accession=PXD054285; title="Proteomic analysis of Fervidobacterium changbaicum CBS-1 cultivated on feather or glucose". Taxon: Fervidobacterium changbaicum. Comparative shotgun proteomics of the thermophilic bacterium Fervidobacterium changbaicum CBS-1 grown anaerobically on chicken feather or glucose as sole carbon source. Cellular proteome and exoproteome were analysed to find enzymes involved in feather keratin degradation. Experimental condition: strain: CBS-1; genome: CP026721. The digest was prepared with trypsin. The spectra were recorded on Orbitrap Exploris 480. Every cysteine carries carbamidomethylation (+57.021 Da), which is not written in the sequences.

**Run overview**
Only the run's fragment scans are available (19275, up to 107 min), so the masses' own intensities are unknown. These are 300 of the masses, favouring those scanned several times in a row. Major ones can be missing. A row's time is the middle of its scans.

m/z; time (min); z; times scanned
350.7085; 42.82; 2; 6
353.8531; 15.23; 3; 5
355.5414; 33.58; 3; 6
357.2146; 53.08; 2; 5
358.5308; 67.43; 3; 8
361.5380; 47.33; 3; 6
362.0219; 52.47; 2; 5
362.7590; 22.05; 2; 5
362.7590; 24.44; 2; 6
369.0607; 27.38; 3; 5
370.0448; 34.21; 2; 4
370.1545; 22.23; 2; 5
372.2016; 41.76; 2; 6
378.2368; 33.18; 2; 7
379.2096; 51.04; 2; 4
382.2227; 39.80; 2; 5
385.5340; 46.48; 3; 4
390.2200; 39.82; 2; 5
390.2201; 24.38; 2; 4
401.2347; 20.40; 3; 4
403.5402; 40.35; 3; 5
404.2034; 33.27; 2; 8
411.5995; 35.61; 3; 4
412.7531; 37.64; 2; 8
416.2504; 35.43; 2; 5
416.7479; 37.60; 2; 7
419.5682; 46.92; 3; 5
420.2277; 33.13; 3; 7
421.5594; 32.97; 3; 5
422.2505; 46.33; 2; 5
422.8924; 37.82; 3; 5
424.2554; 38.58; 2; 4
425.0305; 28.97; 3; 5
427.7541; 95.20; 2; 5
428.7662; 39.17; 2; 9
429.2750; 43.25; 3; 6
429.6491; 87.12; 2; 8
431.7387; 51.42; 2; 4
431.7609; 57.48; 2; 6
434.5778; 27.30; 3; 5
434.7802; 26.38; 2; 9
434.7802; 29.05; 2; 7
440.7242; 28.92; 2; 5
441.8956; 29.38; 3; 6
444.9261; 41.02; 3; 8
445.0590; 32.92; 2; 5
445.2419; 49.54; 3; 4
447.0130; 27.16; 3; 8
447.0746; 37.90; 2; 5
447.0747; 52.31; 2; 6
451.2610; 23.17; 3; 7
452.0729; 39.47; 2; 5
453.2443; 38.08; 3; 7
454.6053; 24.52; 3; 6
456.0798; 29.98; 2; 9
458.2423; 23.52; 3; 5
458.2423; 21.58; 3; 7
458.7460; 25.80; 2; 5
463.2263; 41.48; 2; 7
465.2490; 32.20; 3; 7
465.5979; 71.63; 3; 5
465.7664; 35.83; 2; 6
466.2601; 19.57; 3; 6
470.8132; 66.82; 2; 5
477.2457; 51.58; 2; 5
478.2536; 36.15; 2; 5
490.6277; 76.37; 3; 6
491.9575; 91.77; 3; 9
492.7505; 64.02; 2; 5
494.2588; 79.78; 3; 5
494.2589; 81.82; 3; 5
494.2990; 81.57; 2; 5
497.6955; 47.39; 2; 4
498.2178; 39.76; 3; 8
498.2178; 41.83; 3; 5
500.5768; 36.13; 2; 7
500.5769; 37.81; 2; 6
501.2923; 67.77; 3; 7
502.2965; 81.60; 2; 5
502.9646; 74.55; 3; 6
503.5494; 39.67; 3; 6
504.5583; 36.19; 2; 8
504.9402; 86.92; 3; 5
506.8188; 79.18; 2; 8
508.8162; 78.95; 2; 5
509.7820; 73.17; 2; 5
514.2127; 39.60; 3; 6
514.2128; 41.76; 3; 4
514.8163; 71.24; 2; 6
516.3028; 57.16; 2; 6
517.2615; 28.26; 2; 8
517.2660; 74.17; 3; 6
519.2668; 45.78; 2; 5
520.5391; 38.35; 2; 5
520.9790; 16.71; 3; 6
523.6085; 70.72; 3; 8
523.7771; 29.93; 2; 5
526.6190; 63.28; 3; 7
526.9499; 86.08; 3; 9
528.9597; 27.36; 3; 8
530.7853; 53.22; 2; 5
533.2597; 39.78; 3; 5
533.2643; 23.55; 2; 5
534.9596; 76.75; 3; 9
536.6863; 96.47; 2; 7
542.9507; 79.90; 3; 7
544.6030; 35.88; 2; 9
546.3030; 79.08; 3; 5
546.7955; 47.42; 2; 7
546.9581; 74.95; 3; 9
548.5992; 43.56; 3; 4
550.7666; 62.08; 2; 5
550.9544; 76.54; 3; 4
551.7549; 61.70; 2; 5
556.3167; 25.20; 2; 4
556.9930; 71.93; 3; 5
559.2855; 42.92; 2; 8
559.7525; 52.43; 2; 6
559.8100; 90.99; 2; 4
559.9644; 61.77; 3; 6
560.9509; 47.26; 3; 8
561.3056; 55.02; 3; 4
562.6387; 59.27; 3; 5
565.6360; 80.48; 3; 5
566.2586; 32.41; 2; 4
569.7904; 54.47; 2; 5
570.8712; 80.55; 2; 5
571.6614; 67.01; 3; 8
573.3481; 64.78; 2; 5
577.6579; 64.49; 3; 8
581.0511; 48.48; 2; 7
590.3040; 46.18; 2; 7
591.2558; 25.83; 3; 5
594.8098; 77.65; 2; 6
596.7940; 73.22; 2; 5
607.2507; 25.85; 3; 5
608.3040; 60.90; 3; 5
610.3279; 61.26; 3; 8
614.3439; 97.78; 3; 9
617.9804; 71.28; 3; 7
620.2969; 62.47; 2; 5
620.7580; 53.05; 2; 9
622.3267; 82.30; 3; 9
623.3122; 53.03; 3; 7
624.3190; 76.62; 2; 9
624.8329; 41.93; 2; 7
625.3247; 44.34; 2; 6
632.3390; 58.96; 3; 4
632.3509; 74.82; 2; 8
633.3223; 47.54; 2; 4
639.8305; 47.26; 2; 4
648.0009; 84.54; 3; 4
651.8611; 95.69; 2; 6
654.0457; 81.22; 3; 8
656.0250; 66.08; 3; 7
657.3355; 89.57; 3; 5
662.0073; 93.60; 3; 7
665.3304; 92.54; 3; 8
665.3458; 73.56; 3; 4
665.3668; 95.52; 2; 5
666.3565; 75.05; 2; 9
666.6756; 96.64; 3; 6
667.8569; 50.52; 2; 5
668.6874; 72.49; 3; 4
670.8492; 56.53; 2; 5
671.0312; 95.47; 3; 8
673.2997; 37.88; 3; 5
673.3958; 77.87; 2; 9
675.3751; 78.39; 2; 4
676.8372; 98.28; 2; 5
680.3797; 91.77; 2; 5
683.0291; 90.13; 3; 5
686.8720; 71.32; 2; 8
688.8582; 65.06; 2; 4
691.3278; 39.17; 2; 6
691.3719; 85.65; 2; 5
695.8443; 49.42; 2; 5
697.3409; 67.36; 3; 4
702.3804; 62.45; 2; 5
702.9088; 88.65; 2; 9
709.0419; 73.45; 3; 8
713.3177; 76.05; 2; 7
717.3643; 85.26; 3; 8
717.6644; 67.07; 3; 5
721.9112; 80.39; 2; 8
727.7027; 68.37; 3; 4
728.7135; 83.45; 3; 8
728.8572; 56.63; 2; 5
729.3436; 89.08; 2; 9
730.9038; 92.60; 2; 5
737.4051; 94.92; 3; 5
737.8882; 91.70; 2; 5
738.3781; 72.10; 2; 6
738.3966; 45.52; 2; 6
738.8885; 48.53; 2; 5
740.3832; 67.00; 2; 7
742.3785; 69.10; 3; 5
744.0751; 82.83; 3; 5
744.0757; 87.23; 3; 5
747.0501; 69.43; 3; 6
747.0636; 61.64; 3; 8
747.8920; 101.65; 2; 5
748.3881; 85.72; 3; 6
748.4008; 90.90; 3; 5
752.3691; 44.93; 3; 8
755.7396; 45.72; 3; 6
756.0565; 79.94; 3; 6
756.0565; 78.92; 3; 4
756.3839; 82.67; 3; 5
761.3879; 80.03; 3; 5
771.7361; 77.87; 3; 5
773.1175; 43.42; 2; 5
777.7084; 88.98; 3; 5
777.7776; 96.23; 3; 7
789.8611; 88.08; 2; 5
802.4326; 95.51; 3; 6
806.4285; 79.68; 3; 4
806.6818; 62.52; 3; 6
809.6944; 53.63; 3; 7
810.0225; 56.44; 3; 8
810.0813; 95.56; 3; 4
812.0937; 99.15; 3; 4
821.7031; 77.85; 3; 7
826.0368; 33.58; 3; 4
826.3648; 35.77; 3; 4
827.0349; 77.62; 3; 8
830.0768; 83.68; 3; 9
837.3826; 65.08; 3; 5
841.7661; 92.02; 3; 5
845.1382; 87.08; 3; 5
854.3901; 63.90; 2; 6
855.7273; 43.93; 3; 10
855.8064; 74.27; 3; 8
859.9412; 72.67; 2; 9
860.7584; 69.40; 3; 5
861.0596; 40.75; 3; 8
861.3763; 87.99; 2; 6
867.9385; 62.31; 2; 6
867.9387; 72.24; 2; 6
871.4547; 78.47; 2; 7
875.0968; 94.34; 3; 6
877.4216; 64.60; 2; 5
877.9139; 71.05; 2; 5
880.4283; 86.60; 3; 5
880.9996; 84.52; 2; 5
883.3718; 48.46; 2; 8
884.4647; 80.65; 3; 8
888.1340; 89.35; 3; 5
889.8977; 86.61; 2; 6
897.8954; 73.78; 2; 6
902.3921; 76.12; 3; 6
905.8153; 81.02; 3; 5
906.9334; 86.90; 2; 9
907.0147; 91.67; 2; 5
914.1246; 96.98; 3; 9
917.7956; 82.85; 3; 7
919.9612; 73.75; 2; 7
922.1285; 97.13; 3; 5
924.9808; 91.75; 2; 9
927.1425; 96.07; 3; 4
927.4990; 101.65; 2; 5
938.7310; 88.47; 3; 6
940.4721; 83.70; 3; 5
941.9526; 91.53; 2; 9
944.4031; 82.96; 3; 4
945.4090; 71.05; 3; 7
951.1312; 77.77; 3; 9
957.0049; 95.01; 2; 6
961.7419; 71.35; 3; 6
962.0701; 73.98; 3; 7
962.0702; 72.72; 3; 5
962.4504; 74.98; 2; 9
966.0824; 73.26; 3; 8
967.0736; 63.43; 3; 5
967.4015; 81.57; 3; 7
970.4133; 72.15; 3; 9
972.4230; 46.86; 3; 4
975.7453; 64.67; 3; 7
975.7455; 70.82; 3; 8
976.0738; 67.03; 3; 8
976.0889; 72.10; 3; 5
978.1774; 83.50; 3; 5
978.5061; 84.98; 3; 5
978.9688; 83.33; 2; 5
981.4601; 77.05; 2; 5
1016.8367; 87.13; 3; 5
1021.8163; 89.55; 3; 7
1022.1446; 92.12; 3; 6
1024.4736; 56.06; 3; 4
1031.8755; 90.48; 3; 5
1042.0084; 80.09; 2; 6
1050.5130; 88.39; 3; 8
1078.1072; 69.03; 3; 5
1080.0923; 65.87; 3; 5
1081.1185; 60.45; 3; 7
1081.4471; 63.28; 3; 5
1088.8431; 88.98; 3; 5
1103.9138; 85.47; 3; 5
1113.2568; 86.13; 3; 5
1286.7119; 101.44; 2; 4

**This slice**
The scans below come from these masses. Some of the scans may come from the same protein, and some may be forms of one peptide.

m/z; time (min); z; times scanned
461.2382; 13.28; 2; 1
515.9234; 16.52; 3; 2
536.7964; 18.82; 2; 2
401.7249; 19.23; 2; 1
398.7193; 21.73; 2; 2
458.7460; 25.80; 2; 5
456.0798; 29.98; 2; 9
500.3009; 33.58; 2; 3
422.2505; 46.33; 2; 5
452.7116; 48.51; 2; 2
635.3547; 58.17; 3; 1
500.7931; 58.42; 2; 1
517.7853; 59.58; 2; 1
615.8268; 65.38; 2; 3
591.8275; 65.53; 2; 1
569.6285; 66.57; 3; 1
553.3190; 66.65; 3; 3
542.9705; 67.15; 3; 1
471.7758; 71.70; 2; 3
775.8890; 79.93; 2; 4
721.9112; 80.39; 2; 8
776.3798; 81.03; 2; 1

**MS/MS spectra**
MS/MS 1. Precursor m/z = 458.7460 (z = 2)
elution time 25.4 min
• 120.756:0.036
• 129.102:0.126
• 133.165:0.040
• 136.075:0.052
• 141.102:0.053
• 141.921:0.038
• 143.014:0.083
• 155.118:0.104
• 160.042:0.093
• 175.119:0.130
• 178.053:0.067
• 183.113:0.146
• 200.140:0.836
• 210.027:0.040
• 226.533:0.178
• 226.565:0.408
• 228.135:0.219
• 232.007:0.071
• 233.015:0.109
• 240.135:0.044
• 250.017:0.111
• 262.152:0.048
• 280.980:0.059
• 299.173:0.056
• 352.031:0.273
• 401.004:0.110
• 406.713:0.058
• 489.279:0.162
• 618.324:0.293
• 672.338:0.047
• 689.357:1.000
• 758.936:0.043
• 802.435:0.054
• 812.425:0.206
Fragment annotation:
ion	m/z
y1	175.119
y2	262.152
y4	489.279
y5	618.324
y6	689.357
y7	802.435
b2	228.135
b3	299.173
y6-NH3	672.338
a2	200.140
Proposed sequence: NLAENISR (confidence 0.99)

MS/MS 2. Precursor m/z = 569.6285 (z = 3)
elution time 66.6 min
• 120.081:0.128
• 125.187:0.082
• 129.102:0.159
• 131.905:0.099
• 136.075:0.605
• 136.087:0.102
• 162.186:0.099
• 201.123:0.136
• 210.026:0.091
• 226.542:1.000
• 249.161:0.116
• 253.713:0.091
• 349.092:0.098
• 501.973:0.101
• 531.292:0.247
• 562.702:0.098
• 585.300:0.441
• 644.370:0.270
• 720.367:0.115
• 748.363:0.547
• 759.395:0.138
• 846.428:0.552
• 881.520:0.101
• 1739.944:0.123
Fragment annotation:
ion	m/z
y4	531.292
y5	644.370
y6	759.395
y7	846.428
b5	585.300
b6	748.363
a6	720.367
int. IS	201.123
imm Y	136.075
Proposed sequence: RIGEEYISDLDQLR (confidence 0.90)

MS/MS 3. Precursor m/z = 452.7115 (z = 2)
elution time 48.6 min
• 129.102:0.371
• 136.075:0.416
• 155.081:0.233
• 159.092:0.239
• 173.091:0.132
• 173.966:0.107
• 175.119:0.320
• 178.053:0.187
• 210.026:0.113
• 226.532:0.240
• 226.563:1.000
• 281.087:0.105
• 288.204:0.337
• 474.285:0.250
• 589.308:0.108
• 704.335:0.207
Fragment annotation:
ion	m/z
y1	175.119
y2	288.204
y3	474.285
y4	589.308
y5	704.335
a2	173.091
imm W	159.092
Proposed sequence: EADDWLR (confidence 0.99)

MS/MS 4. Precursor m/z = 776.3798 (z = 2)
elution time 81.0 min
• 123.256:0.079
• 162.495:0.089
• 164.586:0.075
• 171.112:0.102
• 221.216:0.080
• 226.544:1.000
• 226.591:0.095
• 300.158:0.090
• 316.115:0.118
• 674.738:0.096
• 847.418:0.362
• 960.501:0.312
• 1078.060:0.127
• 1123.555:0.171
Fragment annotation:
ion	m/z
y7	847.418
y8	960.501
y9	1123.555
b2	171.112
b3	300.158
int. GEE	316.115
Proposed sequence: IGEEYISDLDQ(+0.98)LR (confidence 0.80)

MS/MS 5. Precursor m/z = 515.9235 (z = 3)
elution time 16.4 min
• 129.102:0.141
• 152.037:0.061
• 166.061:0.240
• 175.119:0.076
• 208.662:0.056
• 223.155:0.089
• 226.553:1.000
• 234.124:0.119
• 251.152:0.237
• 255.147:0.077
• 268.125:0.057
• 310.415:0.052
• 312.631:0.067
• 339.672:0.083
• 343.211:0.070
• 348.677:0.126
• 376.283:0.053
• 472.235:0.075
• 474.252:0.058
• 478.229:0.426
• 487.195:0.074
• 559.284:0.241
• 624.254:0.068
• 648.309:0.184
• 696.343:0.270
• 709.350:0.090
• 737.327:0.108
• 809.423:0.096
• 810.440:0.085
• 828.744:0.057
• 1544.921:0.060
Fragment annotation:
ion	m/z
y1	175.119
y3	343.211
y5	559.284
y6	696.343
y6^2+	348.677
y7	809.423
y11^2+	648.309
y12^3+	478.229
b2	251.152
b6	737.327
y2-NH3	255.147
y6-H2O^2+	339.672
a2	223.155
int. HGYE	487.195
Proposed sequence: IHGYEHLHSEAPR (confidence 0.99)

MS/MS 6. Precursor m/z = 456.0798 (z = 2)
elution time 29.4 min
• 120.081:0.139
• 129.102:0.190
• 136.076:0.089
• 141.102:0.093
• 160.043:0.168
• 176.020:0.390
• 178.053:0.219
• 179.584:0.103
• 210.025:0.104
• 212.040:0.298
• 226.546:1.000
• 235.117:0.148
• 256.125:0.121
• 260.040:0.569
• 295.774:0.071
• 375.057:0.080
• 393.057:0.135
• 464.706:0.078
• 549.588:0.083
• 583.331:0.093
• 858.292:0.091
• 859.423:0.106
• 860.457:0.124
Fragment annotation: none
Proposed sequence: not identified

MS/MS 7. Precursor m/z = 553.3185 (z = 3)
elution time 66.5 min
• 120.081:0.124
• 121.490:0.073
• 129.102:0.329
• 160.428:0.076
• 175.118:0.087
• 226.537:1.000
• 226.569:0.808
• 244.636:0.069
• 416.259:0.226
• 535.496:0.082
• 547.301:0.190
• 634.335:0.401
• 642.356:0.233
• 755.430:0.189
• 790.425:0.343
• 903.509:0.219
Fragment annotation:
ion	m/z
y1	175.118
y4	416.259
y5	547.301
y6	634.335
y8	790.425
y9	903.509
b7	642.356
b8	755.430
Proposed sequence: SKLGANAILGVSMAVAR (confidence 0.90)

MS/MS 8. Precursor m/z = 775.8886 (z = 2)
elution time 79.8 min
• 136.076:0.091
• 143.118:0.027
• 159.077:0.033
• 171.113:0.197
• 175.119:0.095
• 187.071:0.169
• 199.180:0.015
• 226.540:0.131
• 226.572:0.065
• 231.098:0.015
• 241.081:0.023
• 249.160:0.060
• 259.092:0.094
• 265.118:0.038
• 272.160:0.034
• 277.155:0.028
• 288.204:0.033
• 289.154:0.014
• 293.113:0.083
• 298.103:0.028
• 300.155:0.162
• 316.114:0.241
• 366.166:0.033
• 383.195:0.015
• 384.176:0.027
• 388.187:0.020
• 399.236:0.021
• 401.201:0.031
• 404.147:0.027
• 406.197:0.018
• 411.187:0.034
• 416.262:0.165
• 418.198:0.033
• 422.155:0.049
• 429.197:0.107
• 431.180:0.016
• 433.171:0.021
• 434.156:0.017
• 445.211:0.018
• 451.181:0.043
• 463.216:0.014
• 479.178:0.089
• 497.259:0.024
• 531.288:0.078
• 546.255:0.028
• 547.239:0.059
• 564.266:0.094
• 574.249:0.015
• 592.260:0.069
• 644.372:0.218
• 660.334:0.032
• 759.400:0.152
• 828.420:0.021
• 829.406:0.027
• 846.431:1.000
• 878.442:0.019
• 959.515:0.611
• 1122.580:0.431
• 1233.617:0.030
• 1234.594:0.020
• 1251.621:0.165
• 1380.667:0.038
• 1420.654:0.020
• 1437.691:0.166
Compared with scan 2, the neutral mass is about 156.10 Da lighter. The peaks in common include that scan's y4, y5, y6 and y7. Shifted by that mass: scan 2's b5 to 429.197 (b4 here), b6 to 592.260 (b5 here).
Fragment annotation:
ion	m/z
y1	175.119
y2	288.204
y3	416.262
y4	531.288
y5	644.372
y6	759.400
y7	846.431
y8	959.515
y9	1122.580
y10	1251.621
y11	1380.667
y12	1437.691
b2	171.113
b3	300.155
b4	429.197
b5	592.260
y3-NH3	399.236
y7-H2O	828.420
y7-NH3	829.406
y10-H2O	1233.617
y10-NH3	1234.594
y12-NH3	1420.654
b4-H2O	411.187
b5-H2O	574.249
a2	143.118
a3	272.160
a4	401.201
a5	564.266
int. GE-CO	159.077
int. GE	187.071
int. EE-CO	231.098
int. EE-H2O	241.081
int. YI-CO	249.160
int. EE	259.092
int. EY-CO	265.118
int. YI	277.155
int. EY	293.113
int. GEE-H2O	298.103
int. GEE	316.114
int. EYI-H2O	388.187
int. EEY-H2O	404.147
int. EYI	406.197
int. EEY	422.155
int. SDLD	431.180
int. GEEY	479.178
imm Y	136.076
Proposed sequence: IGEEYISDLDQLR (confidence 0.99)

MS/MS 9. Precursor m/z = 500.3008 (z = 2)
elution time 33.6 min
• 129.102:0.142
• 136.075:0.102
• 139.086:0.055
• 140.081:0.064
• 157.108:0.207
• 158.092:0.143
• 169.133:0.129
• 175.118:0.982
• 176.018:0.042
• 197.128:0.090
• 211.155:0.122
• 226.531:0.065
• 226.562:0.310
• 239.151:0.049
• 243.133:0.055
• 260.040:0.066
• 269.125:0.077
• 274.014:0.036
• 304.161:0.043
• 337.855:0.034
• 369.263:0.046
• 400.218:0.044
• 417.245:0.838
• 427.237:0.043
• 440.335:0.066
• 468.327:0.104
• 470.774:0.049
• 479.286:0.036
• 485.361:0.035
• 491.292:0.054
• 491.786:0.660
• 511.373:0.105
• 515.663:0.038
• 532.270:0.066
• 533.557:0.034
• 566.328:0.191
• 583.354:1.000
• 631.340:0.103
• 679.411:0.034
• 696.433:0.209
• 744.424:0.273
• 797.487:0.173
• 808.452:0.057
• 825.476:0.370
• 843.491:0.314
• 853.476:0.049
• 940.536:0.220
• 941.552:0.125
Fragment annotation:
ion	m/z
y1	175.118
y2	304.161
y3	417.245
y4	532.270
y5	631.340
y6	744.424
y7	843.491
b3	369.263
b4	468.327
b5	583.354
b6	696.433
b7	825.476
y1-H2O	157.108
y1-NH3	158.092
y3-NH3	400.218
b2-NH3	239.151
b5-NH3	566.328
b6-NH3	679.411
b7-NH3	808.452
a4	440.335
a7	797.487
precursor-H2O^2+	491.292
precursor-NH3^2+	491.786
int. LE	243.133
Proposed sequence: RVLVDLER (confidence 0.99)

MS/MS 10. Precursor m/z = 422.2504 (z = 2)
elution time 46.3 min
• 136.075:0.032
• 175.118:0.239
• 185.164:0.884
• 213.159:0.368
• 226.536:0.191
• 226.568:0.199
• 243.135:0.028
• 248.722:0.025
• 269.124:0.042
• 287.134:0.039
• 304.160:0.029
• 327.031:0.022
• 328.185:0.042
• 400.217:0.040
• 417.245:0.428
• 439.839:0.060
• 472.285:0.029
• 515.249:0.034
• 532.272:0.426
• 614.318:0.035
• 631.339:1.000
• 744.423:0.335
Against scan 9, the neutral mass is about 156.10 Da lighter. Recurring here: that scan's y1, y2, y3, y4, y5 and y6. Shifted by that mass: scan 9's b3 to 213.159 (b2 here).
Fragment annotation:
ion	m/z
y1	175.118
y2	304.160
y3	417.245
y4	532.272
y5	631.339
y6	744.423
b2	213.159
y2-NH3	287.134
y3-NH3	400.217
y4-NH3	515.249
y5-NH3	614.318
a2	185.164
int. LE	243.135
int. LVD	328.185
Proposed sequence: VLVDLER (confidence 0.99)

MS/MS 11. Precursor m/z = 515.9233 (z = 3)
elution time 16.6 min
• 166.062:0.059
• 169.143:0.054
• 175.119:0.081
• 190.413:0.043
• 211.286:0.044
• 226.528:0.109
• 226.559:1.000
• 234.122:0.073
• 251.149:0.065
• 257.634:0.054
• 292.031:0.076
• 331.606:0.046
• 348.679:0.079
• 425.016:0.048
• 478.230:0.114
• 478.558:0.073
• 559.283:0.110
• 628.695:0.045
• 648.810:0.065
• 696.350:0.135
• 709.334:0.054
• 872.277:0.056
Same precursor as scan 5 and at about the same time. Shared peaks include scan 5's b2, y1, y5, y6, y6^2+ and y12^3+.
Fragment annotation:
ion	m/z
y1	175.119
y5	559.283
y6	696.350
y6^2+	348.679
y12^3+	478.230
b2	251.149
Proposed sequence: IHGYEHLHSEAPR (confidence 0.90)

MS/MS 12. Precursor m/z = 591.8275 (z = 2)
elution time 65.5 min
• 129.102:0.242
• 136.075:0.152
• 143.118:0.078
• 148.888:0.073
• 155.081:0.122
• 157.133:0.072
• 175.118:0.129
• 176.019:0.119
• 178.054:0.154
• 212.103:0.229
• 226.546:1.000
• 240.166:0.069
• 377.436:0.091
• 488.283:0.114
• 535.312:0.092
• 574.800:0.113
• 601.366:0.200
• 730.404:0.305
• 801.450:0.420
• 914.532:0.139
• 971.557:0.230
Fragment annotation:
ion	m/z
y1	175.118
y4	488.283
y5	601.366
y6	730.404
y7	801.450
y8	914.532
y9	971.557
b2	212.103
int. PG	155.081
Proposed sequence: NPGLAEIIAER (confidence 0.99)

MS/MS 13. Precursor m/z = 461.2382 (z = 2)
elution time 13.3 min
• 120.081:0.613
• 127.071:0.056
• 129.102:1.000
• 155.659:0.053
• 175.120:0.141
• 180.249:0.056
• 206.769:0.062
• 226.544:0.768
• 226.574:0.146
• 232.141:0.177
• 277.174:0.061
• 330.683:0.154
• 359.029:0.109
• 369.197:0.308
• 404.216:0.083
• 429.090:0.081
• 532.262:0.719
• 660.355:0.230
Fragment annotation:
ion	m/z
y1	175.120
y2	232.141
y3	369.197
y4	532.262
y5	660.355
y5^2+	330.683
y6^2+	404.216
imm F	120.081
Proposed sequence: GGFKYHGR (confidence 0.99)

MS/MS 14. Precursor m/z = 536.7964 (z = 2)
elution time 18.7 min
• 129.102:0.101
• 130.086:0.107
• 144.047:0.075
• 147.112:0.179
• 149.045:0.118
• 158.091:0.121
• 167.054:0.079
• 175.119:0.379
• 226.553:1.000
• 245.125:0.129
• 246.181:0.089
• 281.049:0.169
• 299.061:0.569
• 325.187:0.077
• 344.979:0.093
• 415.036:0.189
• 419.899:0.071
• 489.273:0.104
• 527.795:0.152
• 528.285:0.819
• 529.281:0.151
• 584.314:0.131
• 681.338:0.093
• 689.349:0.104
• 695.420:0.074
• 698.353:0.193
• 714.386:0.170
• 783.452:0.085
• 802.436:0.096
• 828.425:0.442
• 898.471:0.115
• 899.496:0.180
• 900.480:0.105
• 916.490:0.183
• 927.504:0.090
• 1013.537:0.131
Relative to scan 1, the neutral mass is about 156.10 Da heavier. Recurring here: that scan's y1, y4, y6 and y7.
Fragment annotation:
ion	m/z
y1	175.119
y4	489.273
y6	689.349
y7	802.436
y8	916.490
b5	584.314
b6	698.353
b8	898.471
y1-NH3	158.091
y2-NH3	245.125
b6-NH3	681.338
precursor-H2O^2+	527.795
precursor-NH3^2+	528.285
Proposed sequence: RNLAENISR (confidence 0.99)

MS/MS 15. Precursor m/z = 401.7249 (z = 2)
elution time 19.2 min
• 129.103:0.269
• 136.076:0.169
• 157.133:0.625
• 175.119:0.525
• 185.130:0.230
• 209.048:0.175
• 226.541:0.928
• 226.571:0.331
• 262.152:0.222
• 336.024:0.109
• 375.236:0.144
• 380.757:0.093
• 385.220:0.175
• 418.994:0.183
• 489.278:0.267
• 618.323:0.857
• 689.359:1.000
Compared with scan 1, this peptide measures about 114.04 Da lighter. The peaks in common include that scan's y1, y2, y4, y5 and y6. Shifted by that mass: scan 1's b3 to 185.130 (b2 here).
Fragment annotation:
ion	m/z
y1	175.119
y2	262.152
y3	375.236
y4	489.278
y5	618.323
y6	689.359
b2	185.130
a2	157.133
Proposed sequence: LAENISR (confidence 0.99)

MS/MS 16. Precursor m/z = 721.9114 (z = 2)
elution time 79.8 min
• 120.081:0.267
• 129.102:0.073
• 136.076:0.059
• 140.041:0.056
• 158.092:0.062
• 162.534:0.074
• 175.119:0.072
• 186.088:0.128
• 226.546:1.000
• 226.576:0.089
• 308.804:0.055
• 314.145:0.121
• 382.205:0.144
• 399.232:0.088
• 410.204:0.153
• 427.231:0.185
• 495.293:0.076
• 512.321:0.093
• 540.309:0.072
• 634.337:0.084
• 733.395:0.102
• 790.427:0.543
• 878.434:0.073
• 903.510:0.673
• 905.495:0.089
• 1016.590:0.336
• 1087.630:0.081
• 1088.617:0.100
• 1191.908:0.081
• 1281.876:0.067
Relative to scan 7, this peptide measures about 215.13 Da lighter. Shared peaks include that scan's y1, y6, y8 and y9. Shifted by that mass: that scan's b7 to 427.231 (b5 here), b8 to 540.309 (b6 here).
Fragment annotation:
ion	m/z
y1	175.119
y6	634.337
y7	733.395
y8	790.427
y9	903.510
y10	1016.590
y11	1087.630
b5	427.231
b6	540.309
y1-NH3	158.092
y4-NH3	399.232
b5-NH3	410.204
a6	512.321
int. AN	186.088
int. GANA	314.145
Proposed sequence: LGANAILGVSMAVAR (confidence 0.99)

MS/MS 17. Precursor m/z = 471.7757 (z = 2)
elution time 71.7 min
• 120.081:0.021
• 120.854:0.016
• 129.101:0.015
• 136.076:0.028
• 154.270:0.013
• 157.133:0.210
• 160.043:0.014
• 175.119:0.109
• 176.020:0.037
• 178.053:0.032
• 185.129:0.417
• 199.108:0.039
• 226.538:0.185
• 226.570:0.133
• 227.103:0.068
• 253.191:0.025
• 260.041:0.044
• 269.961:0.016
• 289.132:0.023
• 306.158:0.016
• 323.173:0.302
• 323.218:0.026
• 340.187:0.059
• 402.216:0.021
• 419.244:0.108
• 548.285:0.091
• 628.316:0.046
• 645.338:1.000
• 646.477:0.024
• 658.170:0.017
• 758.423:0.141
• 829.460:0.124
Fragment annotation:
ion	m/z
y1	175.119
y2	306.158
y3	419.244
y4	548.285
y5	645.338
y5^2+	323.173
y6	758.423
y7	829.460
b2	185.129
y2-NH3	289.132
y3-NH3	402.216
y5-NH3	628.316
a2	157.133
int. PE-CO	199.108
int. PE	227.103
int. IPE	340.187
Proposed sequence: LAIPELMR (confidence 0.99)

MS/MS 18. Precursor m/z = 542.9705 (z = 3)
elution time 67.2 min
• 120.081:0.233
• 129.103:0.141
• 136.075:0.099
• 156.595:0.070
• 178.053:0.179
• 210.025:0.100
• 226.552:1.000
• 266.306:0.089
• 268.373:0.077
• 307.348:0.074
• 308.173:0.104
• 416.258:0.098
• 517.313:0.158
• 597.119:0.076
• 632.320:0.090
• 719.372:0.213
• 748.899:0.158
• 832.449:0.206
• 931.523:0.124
Fragment annotation:
ion	m/z
y4	416.258
y5	517.313
y7	719.372
y8	832.449
y9	931.523
y14-NH3^2+	748.899
int. GIH	308.173
imm F	120.081
Proposed sequence: IQGIHFVISDTAGIR (confidence 0.90)

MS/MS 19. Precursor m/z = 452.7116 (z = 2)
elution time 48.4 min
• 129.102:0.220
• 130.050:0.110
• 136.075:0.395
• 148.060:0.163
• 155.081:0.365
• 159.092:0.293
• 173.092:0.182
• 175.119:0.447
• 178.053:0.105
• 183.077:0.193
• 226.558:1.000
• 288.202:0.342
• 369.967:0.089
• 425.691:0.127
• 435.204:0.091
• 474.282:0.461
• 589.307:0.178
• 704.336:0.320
Same precursor as scan 3 and at about the same time. The peaks in common include scan 3's y1, y2, y3, y4 and y5.
Fragment annotation:
ion	m/z
y1	175.119
y2	288.202
y3	474.282
y4	589.307
y5	704.336
b2-H2O	183.077
a2	173.092
imm W	159.092
Proposed sequence: EADDWLR (confidence 0.99)

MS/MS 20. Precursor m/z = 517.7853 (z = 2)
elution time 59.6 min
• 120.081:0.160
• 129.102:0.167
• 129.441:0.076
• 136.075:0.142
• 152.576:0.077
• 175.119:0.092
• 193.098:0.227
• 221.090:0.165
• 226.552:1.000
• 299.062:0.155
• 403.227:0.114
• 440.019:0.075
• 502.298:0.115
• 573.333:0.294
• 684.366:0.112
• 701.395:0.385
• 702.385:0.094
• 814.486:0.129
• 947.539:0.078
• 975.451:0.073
Fragment annotation:
ion	m/z
y1	175.119
y3	403.227
y4	502.298
y5	573.333
y6	701.395
y7	814.486
b2	221.090
y6-NH3	684.366
a2	193.098
imm Y	136.075
Proposed sequence: GYIQAVLDR (confidence 0.99)

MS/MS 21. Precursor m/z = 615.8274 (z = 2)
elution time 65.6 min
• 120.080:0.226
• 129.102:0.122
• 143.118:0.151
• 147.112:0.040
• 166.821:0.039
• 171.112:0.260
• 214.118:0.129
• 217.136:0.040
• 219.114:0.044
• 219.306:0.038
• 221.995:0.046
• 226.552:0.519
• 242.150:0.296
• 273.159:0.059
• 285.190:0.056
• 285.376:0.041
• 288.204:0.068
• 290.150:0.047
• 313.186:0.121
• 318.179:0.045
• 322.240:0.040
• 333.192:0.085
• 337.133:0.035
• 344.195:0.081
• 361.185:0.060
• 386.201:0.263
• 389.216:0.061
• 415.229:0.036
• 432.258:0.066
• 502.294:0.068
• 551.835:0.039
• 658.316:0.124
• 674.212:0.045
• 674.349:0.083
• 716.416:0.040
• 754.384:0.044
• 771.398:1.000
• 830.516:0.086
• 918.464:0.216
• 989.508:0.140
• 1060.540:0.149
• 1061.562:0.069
Fragment annotation:
ion	m/z
y2	288.204
y4	502.294
y6	674.349
y7	771.398
y7^2+	386.201
y8	918.464
y9	989.508
y10	1060.540
b2	171.112
b3	242.150
b4	313.186
y7-NH3	754.384
a2	143.118
a4	285.190
int. AAA	214.118
int. AF	219.114
int. AAF	290.150
int. AAAF	361.185
imm F	120.080
Proposed sequence: VAAAFPGDVDRL (confidence 0.99)

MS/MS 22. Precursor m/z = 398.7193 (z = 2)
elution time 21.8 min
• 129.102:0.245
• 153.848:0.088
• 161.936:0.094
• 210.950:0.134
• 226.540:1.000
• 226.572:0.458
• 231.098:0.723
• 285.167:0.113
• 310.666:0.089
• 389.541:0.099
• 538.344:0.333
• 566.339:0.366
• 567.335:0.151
Fragment annotation: none
Proposed sequence: no peptide assigned

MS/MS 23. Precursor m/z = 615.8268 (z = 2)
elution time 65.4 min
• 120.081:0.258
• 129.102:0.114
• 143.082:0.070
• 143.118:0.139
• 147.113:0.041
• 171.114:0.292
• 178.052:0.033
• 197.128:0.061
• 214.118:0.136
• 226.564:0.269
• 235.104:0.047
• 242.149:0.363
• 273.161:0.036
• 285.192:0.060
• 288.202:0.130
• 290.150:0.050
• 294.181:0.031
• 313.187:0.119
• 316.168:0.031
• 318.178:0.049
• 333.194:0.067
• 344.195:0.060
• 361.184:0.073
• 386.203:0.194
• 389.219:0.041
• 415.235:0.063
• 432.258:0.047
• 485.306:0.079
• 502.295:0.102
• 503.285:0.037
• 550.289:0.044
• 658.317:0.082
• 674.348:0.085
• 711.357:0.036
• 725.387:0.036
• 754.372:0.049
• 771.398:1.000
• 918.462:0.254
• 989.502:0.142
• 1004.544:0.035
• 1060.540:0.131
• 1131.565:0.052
Same precursor as scan 21 and at about the same time. The peaks in common include scan 21's y2, y4, y6, y7, y7^2+, y8, y9 and y10.
Fragment annotation:
ion	m/z
y2	288.202
y4	502.295
y6	674.348
y7	771.398
y7^2+	386.203
y8	918.462
y9	989.502
y10	1060.540
y11	1131.565
b2	171.114
b3	242.149
b4	313.187
y7-NH3	754.372
a2	143.118
a4	285.192
int. AA	143.082
int. AAA	214.118
int. AAF	290.150
int. AFP	316.168
int. AAAF	361.184
imm F	120.081
Proposed sequence: VAAAFPGDVDRL (confidence 0.99)

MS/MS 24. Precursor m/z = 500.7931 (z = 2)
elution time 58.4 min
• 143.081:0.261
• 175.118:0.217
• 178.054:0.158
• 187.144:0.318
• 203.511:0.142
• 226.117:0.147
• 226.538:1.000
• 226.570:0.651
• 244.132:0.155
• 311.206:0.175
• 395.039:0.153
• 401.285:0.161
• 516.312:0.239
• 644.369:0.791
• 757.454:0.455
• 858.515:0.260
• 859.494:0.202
Fragment annotation:
ion	m/z
y1	175.118
y3	401.285
y4	516.312
y5	644.369
y6	757.454
b2	143.081
b3	244.132
b3-H2O	226.117
Proposed sequence: AATLQDIIR (confidence 0.99)

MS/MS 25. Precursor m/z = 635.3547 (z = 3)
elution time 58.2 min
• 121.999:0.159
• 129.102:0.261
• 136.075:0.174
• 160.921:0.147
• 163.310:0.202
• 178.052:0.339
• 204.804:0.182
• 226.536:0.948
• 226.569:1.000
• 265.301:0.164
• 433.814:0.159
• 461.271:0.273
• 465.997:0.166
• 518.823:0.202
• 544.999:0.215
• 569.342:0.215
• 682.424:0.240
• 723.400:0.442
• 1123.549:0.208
Fragment annotation:
ion	m/z
y4	461.271
y6	723.400
y10	1123.549
b6	569.342
b7	682.424
a2	129.102
imm Y	136.075
Proposed sequence: VGGKVQIVGDDLYVTNVK (confidence 0.90)

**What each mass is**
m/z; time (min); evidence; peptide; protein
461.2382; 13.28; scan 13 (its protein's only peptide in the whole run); GGFKYHGR; rplR (rests on one peptide)
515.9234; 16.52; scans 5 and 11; IHGYEHLHSEAPR; -
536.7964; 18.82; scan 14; RNLAENISR; PYGM of Oryctolagus cuniculus, a contaminant
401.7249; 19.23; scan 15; LAENISR; PYGM of Oryctolagus cuniculus, a contaminant
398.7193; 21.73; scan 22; no label; -
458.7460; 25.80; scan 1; NLAENISR; PYGM of Oryctolagus cuniculus, a contaminant
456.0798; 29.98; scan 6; no label; -
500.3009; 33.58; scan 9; RVLVDLER; PYGM of Oryctolagus cuniculus, a contaminant
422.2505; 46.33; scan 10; VLVDLER; PYGM of Oryctolagus cuniculus, a contaminant
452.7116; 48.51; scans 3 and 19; EADDWLR; PYGM of Oryctolagus cuniculus, a contaminant
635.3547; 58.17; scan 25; VGGKVQIVGDDLYVTNVK; eno
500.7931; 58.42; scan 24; AATLQDIIR; PYGM of Oryctolagus cuniculus, a contaminant
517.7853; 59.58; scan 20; GYIQAVLDR; PYGM of Oryctolagus cuniculus, a contaminant
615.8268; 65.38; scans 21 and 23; VAAAFPGDVDRL; PYGM of Oryctolagus cuniculus, a contaminant
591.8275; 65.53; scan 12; NPGLAEIIAER; PYGM of Oryctolagus cuniculus, a contaminant
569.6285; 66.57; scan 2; RIGEEYISDLDQLR; PYGM of Oryctolagus cuniculus, a contaminant
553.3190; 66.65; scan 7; SKLGANAILGVSMAVAR; eno
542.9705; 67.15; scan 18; IQGIHFVISDTAGIR; -
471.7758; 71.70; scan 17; LAIPELMR; PYGM of Oryctolagus cuniculus, a contaminant
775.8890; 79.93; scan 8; IGEEYISDLDQLR; PYGM of Oryctolagus cuniculus, a contaminant
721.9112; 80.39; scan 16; LGANAILGVSMAVAR; eno
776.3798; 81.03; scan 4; IGEEYISDLDQ(+0.98)LR (uncertain); PYGM of Oryctolagus cuniculus, a contaminant, if the peptide is right

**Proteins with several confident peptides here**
- Scans 1, 2, 3, 8, 9, 10, 12, 14, 15, 17, 19, 20, 21, 23 and 24: 13 peptides of Glycogen phosphorylase, muscle form (PYGM, P00489, Oryctolagus cuniculus), a common contaminant. These scans cover residues 179-185, 262-278, 302-310, 345-359, 415-426 and 497-520 of its 843 residues. Scan 4 may belong here too.
- Scans 7, 16 and 25: 3 peptides of Enolase (eno, A0ABX5QSN3). These scans cover residues 105-121 and 306-323 of its 431 residues.